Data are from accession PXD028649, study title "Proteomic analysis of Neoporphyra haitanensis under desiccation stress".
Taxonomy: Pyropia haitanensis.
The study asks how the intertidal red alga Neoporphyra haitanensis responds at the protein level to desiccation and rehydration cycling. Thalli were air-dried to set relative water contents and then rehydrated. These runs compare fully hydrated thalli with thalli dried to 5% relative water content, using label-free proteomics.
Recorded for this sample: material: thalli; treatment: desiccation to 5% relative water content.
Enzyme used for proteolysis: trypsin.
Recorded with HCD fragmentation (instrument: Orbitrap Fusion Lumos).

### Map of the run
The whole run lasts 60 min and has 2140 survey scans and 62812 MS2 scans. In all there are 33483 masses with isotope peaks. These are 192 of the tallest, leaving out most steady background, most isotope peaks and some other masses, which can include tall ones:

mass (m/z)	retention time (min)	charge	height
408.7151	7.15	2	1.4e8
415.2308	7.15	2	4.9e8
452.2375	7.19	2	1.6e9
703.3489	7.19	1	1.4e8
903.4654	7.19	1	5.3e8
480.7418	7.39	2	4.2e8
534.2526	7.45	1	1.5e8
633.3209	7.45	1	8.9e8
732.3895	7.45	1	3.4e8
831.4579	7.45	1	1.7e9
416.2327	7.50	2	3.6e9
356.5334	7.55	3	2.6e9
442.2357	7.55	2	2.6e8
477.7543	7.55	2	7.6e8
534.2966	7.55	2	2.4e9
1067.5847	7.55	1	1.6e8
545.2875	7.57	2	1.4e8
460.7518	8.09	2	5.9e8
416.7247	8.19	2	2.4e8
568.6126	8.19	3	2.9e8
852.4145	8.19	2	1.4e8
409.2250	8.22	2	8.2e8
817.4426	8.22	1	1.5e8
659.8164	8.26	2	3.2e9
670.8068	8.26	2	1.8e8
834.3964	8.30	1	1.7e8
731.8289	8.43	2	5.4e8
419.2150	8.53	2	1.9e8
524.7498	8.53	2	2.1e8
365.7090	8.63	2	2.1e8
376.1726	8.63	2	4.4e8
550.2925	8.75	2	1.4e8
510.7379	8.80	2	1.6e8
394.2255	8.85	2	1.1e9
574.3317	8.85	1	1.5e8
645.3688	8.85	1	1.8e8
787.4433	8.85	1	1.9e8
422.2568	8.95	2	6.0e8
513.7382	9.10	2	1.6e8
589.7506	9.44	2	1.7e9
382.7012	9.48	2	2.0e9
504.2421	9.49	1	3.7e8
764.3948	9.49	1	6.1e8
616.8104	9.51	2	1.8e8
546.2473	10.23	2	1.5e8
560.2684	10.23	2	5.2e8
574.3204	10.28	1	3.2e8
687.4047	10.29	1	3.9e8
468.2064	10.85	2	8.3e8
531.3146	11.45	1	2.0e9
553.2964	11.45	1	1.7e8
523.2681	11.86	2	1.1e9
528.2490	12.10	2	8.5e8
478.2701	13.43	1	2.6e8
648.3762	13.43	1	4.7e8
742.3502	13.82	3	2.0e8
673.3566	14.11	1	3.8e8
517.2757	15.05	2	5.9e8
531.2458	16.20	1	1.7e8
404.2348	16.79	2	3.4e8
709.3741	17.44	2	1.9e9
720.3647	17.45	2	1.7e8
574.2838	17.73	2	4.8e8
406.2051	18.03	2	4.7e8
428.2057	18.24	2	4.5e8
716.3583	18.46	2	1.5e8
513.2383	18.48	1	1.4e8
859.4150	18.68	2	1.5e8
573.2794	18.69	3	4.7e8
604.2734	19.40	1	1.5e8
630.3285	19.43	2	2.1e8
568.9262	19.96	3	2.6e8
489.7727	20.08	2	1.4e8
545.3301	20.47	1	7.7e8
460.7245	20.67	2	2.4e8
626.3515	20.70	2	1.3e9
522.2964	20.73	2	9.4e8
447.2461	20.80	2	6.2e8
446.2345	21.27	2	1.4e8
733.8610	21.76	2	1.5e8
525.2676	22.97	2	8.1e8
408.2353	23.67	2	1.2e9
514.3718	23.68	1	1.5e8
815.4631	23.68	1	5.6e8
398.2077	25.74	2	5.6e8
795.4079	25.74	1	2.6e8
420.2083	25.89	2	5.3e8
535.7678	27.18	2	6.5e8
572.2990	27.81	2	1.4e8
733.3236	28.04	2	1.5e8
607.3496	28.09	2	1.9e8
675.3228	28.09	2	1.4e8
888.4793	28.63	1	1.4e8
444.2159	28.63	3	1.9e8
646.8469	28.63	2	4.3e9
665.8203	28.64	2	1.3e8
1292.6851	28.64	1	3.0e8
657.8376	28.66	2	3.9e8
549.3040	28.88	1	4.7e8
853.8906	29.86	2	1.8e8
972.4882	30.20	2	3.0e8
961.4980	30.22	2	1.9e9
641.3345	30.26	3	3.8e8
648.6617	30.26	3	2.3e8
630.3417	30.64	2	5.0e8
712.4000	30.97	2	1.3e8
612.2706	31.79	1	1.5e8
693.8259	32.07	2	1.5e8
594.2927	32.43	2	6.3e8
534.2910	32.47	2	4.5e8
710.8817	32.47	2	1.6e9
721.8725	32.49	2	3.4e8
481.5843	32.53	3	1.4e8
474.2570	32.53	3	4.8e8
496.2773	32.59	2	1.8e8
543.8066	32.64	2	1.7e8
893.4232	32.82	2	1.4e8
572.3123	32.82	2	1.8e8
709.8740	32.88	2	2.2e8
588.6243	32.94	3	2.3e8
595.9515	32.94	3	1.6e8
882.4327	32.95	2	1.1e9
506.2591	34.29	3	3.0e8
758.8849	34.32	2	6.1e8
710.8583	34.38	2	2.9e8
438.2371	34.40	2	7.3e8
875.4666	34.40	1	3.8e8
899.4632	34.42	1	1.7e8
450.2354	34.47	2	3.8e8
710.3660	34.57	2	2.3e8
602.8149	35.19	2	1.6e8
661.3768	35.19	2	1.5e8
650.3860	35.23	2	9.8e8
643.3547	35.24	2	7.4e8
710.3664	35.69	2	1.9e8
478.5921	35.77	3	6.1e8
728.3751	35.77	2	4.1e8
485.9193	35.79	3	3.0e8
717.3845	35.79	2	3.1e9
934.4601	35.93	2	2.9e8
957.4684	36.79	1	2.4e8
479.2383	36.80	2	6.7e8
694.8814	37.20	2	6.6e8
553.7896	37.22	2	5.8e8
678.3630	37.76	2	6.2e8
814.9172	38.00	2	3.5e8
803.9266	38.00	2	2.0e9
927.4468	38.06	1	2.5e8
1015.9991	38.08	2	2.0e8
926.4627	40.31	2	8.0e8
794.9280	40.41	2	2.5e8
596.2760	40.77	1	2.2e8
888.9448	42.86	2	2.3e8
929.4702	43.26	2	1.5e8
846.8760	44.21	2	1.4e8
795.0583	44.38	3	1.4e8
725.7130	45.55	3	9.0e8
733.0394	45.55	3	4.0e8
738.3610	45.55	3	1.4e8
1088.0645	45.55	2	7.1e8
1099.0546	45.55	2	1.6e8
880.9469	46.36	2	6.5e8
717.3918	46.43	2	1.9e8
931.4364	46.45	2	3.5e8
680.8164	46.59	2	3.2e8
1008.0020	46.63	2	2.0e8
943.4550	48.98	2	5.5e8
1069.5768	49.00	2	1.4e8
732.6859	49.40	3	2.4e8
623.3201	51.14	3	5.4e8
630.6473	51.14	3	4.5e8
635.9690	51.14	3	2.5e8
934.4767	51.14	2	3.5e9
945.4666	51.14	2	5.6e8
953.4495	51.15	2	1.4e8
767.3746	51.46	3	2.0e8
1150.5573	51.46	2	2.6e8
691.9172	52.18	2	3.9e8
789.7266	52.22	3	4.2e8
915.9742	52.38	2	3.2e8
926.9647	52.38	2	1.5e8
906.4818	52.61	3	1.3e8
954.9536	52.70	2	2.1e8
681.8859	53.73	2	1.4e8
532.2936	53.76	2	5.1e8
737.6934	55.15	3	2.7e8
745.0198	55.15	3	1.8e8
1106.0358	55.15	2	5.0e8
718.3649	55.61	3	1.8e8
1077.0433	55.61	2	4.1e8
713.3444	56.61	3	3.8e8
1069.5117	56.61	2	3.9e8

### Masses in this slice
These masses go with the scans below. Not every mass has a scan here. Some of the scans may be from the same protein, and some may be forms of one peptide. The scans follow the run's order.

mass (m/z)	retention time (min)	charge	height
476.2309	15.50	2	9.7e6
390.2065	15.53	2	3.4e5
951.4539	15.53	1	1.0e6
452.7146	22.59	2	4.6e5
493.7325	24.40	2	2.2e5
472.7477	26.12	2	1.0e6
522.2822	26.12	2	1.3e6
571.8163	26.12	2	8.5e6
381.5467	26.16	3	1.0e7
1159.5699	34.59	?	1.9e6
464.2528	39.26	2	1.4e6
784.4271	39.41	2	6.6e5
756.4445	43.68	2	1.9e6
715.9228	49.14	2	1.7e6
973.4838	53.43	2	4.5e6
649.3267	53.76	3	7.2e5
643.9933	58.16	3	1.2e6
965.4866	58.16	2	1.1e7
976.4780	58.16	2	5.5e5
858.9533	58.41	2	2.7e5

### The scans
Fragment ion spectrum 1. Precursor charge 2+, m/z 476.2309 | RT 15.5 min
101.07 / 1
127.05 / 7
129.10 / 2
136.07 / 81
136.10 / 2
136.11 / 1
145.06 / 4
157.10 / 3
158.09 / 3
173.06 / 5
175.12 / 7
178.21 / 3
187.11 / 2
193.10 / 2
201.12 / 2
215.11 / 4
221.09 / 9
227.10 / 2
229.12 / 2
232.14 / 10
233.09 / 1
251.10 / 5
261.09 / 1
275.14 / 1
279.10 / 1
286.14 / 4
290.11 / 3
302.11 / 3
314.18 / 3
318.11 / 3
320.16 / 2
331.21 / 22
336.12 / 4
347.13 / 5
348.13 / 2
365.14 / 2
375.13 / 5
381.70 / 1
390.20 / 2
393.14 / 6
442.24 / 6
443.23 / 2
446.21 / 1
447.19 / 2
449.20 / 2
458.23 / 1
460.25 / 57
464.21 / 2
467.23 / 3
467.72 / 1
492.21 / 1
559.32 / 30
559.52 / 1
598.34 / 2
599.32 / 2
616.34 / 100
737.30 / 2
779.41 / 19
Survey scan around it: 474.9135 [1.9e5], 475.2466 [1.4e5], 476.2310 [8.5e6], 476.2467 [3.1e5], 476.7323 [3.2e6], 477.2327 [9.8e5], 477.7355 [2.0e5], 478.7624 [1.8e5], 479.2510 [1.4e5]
Rank 1: GDYGVEVGR
Reliability: near certain
Fragment ions:
129.10 internal GV-CO
136.07 imm Y
145.06 a2
157.10 internal GV
158.09 y1-NH3
173.06 b2
175.12 y1
193.10 internal YG-CO
201.12 internal VE-CO
215.11 y2-NH3
221.09 internal YG
229.12 internal VE
232.14 y2
251.10 internal DY-CO
279.10 internal DY
286.14 internal GVE
314.18 y3-NH3
318.11 b3-H2O
331.21 y3
336.12 b3
365.14 a4
375.13 b4-H2O
381.70 y7-NH3++
393.14 b4
442.24 y4-H2O
449.20 internal YGVE
460.25 y4
464.21 a5
467.23 precursor-H2O++
467.72 precursor-NH3++
492.21 b5
559.32 y5
598.34 y6-H2O
599.32 y6-NH3
616.34 y6
779.41 y7

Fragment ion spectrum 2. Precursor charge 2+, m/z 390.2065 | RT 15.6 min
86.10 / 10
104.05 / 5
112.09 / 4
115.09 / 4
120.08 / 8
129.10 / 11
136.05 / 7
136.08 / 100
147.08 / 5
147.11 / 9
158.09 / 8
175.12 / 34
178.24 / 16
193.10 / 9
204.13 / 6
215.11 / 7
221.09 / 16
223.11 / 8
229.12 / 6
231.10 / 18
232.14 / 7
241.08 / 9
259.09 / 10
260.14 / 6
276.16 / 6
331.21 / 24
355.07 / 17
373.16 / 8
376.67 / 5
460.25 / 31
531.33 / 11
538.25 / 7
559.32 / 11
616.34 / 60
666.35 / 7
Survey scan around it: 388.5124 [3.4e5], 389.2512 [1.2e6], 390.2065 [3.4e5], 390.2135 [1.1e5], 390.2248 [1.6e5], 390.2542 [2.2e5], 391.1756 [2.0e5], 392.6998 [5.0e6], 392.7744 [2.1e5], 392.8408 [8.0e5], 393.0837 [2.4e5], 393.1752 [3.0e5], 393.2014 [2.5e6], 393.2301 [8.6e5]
Against scan 1, the neutral mass is about 172.05 Da lighter. The two peak together, so the shorter may have broken off the longer in the ion source. Shared peaks include that scan's y1, y2, y3, y4, y5 and y6. Moved by the same mass: that scan's b4 to 221.09 (b2 here).
Rank 1: YGVEVGR
Reliability: near certain
Fragment ions:
112.09 imm R-NH3
136.08 imm Y
158.09 y1-NH3
175.12 y1
193.10 a2
215.11 y2-NH3
221.09 b2
232.14 y2
331.21 y3
460.25 y4
559.32 y5
616.34 y6

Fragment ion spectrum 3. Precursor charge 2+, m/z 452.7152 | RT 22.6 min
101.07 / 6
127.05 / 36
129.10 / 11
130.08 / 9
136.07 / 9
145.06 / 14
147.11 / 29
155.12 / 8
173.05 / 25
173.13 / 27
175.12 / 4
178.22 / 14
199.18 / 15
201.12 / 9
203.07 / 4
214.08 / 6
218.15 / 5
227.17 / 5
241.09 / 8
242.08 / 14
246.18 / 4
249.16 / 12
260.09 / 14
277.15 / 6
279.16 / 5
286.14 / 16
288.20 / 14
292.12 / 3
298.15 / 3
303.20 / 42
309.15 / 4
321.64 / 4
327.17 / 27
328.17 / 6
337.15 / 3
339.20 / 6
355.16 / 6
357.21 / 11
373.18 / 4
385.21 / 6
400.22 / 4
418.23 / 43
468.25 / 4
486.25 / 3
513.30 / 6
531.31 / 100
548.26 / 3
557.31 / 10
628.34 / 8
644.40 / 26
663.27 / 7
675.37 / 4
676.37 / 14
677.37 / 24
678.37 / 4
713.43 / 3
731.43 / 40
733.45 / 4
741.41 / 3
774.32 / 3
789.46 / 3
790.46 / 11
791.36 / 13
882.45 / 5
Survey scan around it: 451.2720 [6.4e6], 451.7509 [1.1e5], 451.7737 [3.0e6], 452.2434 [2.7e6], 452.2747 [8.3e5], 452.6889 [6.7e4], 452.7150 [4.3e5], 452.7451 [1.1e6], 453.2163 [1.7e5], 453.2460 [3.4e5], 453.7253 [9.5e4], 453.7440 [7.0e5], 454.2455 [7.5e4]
Rank 1: unknown

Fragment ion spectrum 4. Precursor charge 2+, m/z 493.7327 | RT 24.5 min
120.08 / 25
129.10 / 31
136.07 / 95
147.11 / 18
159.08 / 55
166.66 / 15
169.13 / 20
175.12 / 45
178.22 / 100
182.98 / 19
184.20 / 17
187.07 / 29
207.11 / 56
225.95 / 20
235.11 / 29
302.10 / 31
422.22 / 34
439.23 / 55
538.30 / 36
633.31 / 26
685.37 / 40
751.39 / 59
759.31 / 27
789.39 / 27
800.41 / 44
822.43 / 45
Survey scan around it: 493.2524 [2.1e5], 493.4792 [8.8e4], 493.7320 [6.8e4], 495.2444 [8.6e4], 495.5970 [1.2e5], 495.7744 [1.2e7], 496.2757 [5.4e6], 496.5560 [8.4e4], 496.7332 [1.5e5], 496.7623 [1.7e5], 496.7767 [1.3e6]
Rank 1: DADFVTYR
Reliability: very likely
Fragment ions:
120.08 imm F
136.07 imm Y
159.08 a2
175.12 y1
187.07 b2
302.10 b3
439.23 y3
538.30 y4
685.37 y5
800.41 y6

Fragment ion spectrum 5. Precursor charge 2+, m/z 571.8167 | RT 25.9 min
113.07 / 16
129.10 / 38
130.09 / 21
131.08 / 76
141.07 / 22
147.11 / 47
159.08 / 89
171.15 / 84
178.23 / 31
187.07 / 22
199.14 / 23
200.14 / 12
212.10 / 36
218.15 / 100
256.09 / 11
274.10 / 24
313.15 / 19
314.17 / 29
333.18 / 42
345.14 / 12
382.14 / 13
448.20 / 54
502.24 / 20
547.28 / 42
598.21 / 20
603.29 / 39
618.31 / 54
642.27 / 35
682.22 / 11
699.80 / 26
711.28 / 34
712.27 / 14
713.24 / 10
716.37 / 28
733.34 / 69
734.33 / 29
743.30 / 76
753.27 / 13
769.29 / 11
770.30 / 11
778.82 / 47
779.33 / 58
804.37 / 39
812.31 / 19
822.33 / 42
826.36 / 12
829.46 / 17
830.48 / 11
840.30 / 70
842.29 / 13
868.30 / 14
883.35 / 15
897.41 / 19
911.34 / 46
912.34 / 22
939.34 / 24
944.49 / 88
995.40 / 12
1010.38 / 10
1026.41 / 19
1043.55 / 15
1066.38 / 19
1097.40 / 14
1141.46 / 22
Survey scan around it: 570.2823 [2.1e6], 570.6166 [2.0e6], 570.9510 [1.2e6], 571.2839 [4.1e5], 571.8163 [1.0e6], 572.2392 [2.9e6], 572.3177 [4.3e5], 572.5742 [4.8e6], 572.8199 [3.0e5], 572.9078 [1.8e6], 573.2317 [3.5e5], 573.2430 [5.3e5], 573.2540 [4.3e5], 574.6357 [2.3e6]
Rank 1: VVDLITHMSK
Reliability: near certain
Fragment ions:
129.10 y1-H2O
130.09 y1-NH3
147.11 y1
171.15 a2
199.14 b2
314.17 b3
502.24 y4
603.29 y5
716.37 y6
829.46 y7
944.49 y8
1043.55 y9

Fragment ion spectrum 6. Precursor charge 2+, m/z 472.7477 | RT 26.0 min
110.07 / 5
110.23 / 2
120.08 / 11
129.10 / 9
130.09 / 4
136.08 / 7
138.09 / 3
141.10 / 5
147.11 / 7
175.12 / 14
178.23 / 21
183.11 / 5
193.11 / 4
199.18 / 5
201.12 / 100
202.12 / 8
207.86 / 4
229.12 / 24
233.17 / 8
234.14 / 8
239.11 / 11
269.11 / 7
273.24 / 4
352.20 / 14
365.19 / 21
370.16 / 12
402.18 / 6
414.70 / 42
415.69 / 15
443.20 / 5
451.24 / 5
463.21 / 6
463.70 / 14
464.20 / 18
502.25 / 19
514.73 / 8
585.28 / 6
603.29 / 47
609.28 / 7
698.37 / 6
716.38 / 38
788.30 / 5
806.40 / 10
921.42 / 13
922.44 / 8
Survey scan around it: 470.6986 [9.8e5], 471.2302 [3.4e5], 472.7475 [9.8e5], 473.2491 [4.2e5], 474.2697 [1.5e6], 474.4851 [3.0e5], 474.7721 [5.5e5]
Relative to scan 5, this peptide measures about 198.14 Da lighter. The two peak together, so the shorter may have broken off the longer in the ion source. The peaks in common include scan 5's y1, y4, y5 and y6.
Rank 1: DLITHMSK
Reliability: near certain
Fragment ions:
110.07 imm H
129.10 y1-H2O
130.09 y1-NH3
147.11 y1
201.12 a2
202.12 a2 iso1
229.12 b2
234.14 y2
239.11 internal TH
269.11 internal HM
352.20 internal ITH
365.19 y3
370.16 internal THM
502.25 y4
585.28 y5-H2O
603.29 y5
698.37 y6-H2O
716.38 y6

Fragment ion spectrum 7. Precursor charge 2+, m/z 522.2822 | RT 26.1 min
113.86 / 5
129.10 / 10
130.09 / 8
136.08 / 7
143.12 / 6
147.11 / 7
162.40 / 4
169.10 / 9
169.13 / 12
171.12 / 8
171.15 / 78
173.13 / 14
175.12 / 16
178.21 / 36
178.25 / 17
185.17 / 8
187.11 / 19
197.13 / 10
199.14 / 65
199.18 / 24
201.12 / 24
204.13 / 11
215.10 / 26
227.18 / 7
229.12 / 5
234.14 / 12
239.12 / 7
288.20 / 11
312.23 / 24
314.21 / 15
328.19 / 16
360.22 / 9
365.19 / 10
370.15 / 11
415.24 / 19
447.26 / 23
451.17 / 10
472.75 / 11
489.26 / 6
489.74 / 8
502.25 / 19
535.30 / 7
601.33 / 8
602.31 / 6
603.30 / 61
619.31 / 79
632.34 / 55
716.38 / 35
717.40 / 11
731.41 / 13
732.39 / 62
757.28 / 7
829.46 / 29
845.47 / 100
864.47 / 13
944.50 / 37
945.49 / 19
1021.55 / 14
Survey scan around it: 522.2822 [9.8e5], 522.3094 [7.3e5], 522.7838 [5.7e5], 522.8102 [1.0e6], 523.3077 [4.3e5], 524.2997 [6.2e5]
Compared with scan 5, the neutral mass is about 99.07 Da lighter. The two peak together, so the shorter may have broken off the longer in the ion source. The peaks in common include that scan's y1, y4, y5, y6, y7 and y8. Shifted by that mass: that scan's b3 to 215.10 (b2 here).
Rank 1: VDLITHMSK
Reliability: near certain
Fragment ions:
129.10 y1-H2O
130.09 y1-NH3
147.11 y1
187.11 a2
215.10 b2
234.14 y2
328.19 b3
365.19 y3
370.15 internal THM
415.24 y7++
472.75 y8++
502.25 y4
603.30 y5
716.38 y6
829.46 y7
944.50 y8

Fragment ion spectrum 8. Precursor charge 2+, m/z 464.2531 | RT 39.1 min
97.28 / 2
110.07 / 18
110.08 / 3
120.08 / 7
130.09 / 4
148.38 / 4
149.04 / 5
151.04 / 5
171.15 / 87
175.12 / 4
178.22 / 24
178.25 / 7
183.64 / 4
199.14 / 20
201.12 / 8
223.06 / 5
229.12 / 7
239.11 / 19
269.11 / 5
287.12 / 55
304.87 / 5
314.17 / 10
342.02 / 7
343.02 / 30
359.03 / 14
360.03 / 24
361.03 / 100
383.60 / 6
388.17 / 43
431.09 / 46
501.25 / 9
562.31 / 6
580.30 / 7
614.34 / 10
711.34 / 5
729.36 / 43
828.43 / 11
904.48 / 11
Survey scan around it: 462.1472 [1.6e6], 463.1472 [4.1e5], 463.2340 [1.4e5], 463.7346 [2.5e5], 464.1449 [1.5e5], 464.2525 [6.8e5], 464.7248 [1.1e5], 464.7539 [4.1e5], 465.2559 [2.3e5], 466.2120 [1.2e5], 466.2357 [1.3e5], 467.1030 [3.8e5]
Against scan 5, this peptide measures about 215.13 Da lighter. Shared peaks include that scan's b2 and b3. Moved by the same mass: that scan's y4 to 287.12 (y2 here), y5 to 388.17 (y3 here), y6 to 501.25 (y4 here), y7 to 614.34 (y5 here), y8 to 729.36 (y6 here).
Rank 1: VVDLITHM
Reliability: near certain
Fragment ions:
110.07 imm H
171.15 a2
199.14 b2
239.11 internal TH
269.11 y2-H2O
287.12 y2
314.17 b3
388.17 y3
501.25 y4
614.34 y5
729.36 y6
828.43 y7

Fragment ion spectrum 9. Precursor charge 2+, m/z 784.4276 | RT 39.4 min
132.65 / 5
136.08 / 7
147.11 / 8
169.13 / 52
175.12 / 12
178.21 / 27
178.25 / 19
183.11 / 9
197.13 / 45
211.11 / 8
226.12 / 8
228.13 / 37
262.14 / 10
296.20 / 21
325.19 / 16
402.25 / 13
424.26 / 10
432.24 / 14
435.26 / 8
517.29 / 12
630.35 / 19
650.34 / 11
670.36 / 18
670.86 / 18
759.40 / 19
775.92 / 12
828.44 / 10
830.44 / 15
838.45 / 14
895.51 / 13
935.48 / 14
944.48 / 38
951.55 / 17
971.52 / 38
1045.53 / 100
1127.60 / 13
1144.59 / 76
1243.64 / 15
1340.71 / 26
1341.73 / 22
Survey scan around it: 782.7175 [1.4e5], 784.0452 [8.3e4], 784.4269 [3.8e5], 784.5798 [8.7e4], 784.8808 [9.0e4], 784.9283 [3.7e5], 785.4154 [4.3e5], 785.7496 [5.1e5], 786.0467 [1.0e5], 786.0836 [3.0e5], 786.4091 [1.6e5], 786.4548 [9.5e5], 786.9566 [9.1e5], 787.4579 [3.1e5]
Rank 1: LNPVVTNAELDNLR
Reliability: near certain
Fragment ions:
169.13 internal PV-CO
175.12 y1
197.13 internal PV
211.11 b2-NH3
228.13 b2
296.20 internal PVV
325.19 b3
402.25 y3
424.26 b4
670.86 y12++
759.40 y6
775.92 precursor-NH3++
830.44 y7
944.48 y8
1045.53 y9
1144.59 y10
1340.71 y12

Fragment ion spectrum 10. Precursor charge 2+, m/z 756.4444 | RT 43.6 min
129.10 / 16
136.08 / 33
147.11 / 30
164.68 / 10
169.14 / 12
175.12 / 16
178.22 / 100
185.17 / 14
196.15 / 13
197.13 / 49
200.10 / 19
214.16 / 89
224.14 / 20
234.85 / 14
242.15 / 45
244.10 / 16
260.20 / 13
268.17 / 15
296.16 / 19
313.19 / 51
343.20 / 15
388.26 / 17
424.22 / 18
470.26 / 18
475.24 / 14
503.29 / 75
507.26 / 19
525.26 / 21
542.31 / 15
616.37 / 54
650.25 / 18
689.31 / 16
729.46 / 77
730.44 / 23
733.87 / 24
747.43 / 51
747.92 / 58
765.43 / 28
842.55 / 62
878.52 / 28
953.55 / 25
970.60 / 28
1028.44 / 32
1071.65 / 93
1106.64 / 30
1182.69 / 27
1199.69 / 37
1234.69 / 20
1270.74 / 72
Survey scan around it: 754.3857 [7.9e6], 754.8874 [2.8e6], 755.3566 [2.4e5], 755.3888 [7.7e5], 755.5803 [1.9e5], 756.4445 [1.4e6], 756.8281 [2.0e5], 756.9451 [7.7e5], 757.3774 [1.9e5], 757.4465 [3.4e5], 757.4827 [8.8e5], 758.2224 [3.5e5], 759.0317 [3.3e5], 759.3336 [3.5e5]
Rank 1: QLAQTQIIIDQIK
Reliability: near certain
Fragment ions:
129.10 y1-H2O
147.11 y1
200.10 internal AQ
214.16 a2
224.14 b2-H2O
242.15 b2
244.10 internal DQ
260.20 y2
296.16 b3-NH3
313.19 b3
388.26 y3
424.22 b4-NH3
503.29 y4
525.26 b5-NH3
616.37 y5
729.46 y6
747.92 precursor-NH3++
765.43 b7-H2O
842.55 y7
878.52 b8-H2O
970.60 y8
1071.65 y9
1106.64 b10-H2O
1182.69 y10-NH3
1234.69 b11-H2O
1270.74 y11

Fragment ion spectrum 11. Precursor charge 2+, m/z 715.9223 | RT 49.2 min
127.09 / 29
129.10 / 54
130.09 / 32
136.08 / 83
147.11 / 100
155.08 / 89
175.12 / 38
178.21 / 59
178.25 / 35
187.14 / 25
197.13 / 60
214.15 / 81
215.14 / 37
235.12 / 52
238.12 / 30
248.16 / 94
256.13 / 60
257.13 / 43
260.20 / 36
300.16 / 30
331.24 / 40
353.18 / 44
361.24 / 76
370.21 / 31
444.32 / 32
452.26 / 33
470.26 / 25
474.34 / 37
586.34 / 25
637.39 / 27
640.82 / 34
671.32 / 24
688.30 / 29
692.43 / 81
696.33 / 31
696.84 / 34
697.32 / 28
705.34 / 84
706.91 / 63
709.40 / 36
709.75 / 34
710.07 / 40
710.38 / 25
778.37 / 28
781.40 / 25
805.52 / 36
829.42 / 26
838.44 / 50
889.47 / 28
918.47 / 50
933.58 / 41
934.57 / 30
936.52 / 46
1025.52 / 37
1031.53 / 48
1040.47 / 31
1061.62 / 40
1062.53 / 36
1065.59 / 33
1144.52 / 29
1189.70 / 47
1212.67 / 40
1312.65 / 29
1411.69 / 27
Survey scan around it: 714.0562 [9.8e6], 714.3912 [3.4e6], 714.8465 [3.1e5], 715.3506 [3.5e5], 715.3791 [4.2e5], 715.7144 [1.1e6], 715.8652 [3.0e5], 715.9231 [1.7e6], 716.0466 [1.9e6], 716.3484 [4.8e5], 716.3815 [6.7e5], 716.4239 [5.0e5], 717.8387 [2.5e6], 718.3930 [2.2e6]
Rank 1: QIQQQITFLALK
Reliability: near certain
Fragment ions:
129.10 y1-H2O
130.09 y1-NH3
147.11 y1
214.15 a2
260.20 y2
331.24 y3
353.18 b3-NH3
370.21 b3
444.32 y4
586.34 y10-H2O++
692.43 y6
706.91 precursor-H2O++
805.52 y7
933.58 y8
1061.62 y9
1189.70 y10

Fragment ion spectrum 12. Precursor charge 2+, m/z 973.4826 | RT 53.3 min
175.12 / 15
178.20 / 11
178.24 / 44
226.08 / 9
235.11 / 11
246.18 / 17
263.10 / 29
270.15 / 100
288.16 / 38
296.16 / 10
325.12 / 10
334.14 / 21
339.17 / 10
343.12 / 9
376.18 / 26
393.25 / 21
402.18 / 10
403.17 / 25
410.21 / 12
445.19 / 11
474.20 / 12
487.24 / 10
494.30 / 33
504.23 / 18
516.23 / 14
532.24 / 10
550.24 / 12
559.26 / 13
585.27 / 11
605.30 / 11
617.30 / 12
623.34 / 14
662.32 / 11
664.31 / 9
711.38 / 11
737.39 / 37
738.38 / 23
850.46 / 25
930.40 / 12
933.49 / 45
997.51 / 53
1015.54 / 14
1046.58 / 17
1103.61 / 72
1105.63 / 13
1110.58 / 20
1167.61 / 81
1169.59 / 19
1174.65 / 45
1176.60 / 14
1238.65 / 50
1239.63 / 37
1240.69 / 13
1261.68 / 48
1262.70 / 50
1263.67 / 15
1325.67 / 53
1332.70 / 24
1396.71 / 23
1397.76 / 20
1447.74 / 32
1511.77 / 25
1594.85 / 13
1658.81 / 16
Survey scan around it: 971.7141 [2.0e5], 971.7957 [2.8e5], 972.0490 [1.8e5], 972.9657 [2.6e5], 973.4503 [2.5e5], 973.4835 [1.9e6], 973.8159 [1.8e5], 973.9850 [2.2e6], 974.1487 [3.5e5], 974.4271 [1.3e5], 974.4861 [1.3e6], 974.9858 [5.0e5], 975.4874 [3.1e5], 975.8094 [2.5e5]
Rank 1: SSIFDASAGIM(+15.99)LNETFVK
Reliability: near certain
Fragment ions:
246.18 y2
270.15 b3-H2O
288.16 b3
376.18 internal IFD
393.25 y3
494.30 y4
532.24 b5-H2O
623.34 y5
737.39 y6
850.46 y7
997.51 y8
1046.58 y9-CH4SO
1103.61 y10-CH4SO
1110.58 y9
1167.61 y10
1174.65 y11-CH4SO
1238.65 y11
1261.68 y12-CH4SO
1325.67 y12
1396.71 y13
1447.74 y14-CH4SO
1658.81 y15

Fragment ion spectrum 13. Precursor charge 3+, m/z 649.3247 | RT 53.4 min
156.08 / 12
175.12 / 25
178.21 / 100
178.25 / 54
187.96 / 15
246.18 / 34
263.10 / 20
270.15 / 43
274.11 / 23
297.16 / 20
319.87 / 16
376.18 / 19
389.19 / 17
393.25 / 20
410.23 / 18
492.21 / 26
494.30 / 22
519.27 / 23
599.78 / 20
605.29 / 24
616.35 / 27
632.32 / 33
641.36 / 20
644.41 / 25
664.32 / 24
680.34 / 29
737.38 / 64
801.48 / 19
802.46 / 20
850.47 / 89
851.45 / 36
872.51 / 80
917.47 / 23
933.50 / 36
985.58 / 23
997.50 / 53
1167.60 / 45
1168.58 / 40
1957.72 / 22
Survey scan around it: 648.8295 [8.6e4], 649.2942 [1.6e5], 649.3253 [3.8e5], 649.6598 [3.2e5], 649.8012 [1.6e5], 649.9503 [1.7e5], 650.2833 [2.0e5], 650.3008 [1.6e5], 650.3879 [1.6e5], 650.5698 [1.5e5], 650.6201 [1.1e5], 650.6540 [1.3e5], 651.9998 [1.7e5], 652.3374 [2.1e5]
Same neutral mass as scan 12, in a different charge state and at about the same time. Recurring here: that scan's y2, y3, y4, y6, y7, y8 and y10.
Rank 1: SSIFDASAGIM(+15.99)LNETFVK
Reliability: very likely
Fragment ions:
246.18 y2
270.15 b3-H2O
274.11 internal DAS
393.25 y3
492.21 internal NETF
494.30 y4
737.38 y6
850.47 y7
997.50 y8
1167.60 y10

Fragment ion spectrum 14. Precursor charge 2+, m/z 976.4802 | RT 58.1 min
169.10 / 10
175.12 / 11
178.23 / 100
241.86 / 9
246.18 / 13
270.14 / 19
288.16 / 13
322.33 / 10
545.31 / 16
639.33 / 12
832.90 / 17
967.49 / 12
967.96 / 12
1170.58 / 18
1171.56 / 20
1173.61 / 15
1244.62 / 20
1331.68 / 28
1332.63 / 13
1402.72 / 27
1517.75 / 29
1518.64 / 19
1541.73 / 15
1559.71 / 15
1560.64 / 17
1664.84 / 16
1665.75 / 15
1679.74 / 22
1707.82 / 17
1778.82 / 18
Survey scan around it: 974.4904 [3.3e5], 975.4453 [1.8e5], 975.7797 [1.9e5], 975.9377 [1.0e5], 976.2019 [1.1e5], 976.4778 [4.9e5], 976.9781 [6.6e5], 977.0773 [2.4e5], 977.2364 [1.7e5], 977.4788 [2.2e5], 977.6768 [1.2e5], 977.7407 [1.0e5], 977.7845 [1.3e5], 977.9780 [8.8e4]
Rank 1: SSIFDASAGIMLNETFVK with a sodium ion in place of a proton (+21.982 Da) (unlocalised)
Reliability: toss-up
Fragment ions:
246.18 y2
270.14 b3-H2O
288.16 b3
832.90 y15++
967.96 precursor-NH3++
1173.61 y10
1244.62 y11
1331.68 y12
1402.72 y13
1517.75 y14
1559.71 b15

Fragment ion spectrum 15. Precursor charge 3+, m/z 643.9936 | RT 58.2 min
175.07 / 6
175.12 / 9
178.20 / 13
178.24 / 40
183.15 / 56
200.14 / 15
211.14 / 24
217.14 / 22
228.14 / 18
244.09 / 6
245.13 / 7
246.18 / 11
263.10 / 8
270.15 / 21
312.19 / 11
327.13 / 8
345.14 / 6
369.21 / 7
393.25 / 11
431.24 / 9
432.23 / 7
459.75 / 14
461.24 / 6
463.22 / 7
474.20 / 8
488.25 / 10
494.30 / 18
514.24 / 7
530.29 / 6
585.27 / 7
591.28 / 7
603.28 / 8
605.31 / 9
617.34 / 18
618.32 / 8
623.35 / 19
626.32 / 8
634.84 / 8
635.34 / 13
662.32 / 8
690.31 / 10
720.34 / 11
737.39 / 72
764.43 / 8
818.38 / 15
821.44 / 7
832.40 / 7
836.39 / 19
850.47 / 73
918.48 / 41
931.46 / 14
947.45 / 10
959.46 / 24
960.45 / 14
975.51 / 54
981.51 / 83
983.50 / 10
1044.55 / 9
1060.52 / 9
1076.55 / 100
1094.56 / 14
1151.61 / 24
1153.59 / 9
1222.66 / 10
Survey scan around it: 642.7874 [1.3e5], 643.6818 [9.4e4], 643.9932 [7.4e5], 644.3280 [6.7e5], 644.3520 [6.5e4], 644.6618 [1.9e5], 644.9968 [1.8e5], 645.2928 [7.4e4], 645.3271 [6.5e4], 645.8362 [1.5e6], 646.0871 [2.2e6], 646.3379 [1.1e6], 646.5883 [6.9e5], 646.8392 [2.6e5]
Against scan 12, the neutral mass is about 15.99 Da lighter. Shared peaks include that scan's y2, y3, y4, y5, y6 and y7. Moved by the same mass: scan 12's y8 to 981.51, y10 to 1151.61, y11 to 1222.66.
Rank 1: SSIFDASAGIMLNETFVK
Reliability: near certain
Fragment ions:
175.07 b2
246.18 y2
270.15 b3-H2O
327.13 internal NET-H2O
345.14 internal NET
393.25 y3
463.22 internal SIFD
494.30 y4
603.28 b6-H2O
623.35 y5
690.31 b7-H2O
737.39 y6
818.38 b9-H2O
836.39 b9
850.47 y7
931.46 b10-H2O
981.51 y8
1151.61 y10
1222.66 y11

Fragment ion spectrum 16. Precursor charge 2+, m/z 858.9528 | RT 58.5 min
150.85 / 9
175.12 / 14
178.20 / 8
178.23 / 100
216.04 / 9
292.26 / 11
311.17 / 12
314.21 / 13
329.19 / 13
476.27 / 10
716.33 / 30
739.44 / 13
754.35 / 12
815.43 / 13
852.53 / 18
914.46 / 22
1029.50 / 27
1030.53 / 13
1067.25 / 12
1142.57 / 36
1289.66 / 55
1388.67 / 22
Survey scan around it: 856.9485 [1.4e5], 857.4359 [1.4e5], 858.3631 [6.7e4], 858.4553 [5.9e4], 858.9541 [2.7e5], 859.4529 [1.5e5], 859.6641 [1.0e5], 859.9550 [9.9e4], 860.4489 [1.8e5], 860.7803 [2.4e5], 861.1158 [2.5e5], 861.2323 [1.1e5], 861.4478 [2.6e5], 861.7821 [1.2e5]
Rank 1: VGATVFLDVVPWEER
Reliability: near certain
Fragment ions:
175.12 y1
311.17 b4-H2O
329.19 b4
716.33 y5
914.46 y7
1029.50 y8
1142.57 y9
1289.66 y10

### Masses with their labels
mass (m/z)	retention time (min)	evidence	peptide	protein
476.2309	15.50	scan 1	GDYGVEVGR	Uncharacterized protein (A0ACC3BLV0)
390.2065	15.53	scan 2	YGVEVGR	Uncharacterized protein (A0ACC3BLV0)
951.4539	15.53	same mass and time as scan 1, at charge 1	GDYGVEVGR	Uncharacterized protein (A0ACC3BLV0)
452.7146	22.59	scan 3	unknown	-
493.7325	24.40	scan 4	DADFVTYR	Uncharacterized protein (A0ACC3C488)
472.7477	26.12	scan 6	DLITHMSK	Uncharacterized protein (A0ACC3CDJ6)
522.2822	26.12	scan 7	VDLITHMSK	Uncharacterized protein (A0ACC3CDJ6)
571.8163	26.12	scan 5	VVDLITHMSK	Uncharacterized protein (A0ACC3CDJ6)
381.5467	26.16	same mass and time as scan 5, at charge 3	VVDLITHMSK	Uncharacterized protein (A0ACC3CDJ6)
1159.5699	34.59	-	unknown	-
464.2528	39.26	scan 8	VVDLITHM	Uncharacterized protein (A0ACC3CDJ6)
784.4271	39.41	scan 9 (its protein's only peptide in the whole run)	LNPVVTNAELDNLR	Uncharacterized protein (A0ACC3BKZ5) (rests on one peptide)
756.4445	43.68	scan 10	QLAQTQIIIDQIK	atpF
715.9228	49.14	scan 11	QIQQQITFLALK	atpF
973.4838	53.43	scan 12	SSIFDASAGIM(+15.99)LNETFVK	Uncharacterized protein (A0ACC3CDJ6)
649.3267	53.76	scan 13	SSIFDASAGIM(+15.99)LNETFVK	Uncharacterized protein (A0ACC3CDJ6)
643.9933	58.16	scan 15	SSIFDASAGIMLNETFVK	Uncharacterized protein (A0ACC3CDJ6)
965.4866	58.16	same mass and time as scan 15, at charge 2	SSIFDASAGIMLNETFVK	Uncharacterized protein (A0ACC3CDJ6)
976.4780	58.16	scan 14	SSIFDASAGIMLNETFVK with a sodium ion in place of a proton (+21.982 Da) (unlocalised) (only a guess)	Uncharacterized protein (A0ACC3CDJ6), if the peptide is right
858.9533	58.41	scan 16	VGATVFLDVVPWEER	Uncharacterized protein (A0ACC3C488)

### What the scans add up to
- Scans 1 and 2: 2 peptides of Uncharacterized protein (I4F81_001487, A0ACC3BLV0, Pyropia yezoensis). These scans cover residues 145-153 of its 192 residues.
- Scans 4 and 16: 2 peptides of Uncharacterized protein (I4F81_007342, A0ACC3C488, Pyropia yezoensis). These scans cover residues 99-106 and 133-147 of its 398 residues.
- Scans 5, 6, 7, 8, 12, 13 and 15: 5 peptides of Uncharacterized protein (I4F81_010536, A0ACC3CDJ6, Pyropia yezoensis). These scans cover residues 291-308 and 323-332 of its 336 residues. Scan 14 may belong here too.
- Scans 10 and 11: 2 peptides of ATP synthase subunit b, chloroplastic (atpF, Q1XDP3, Pyropia yezoensis). These scans cover residues 87-99 and 142-153 of its 183 residues.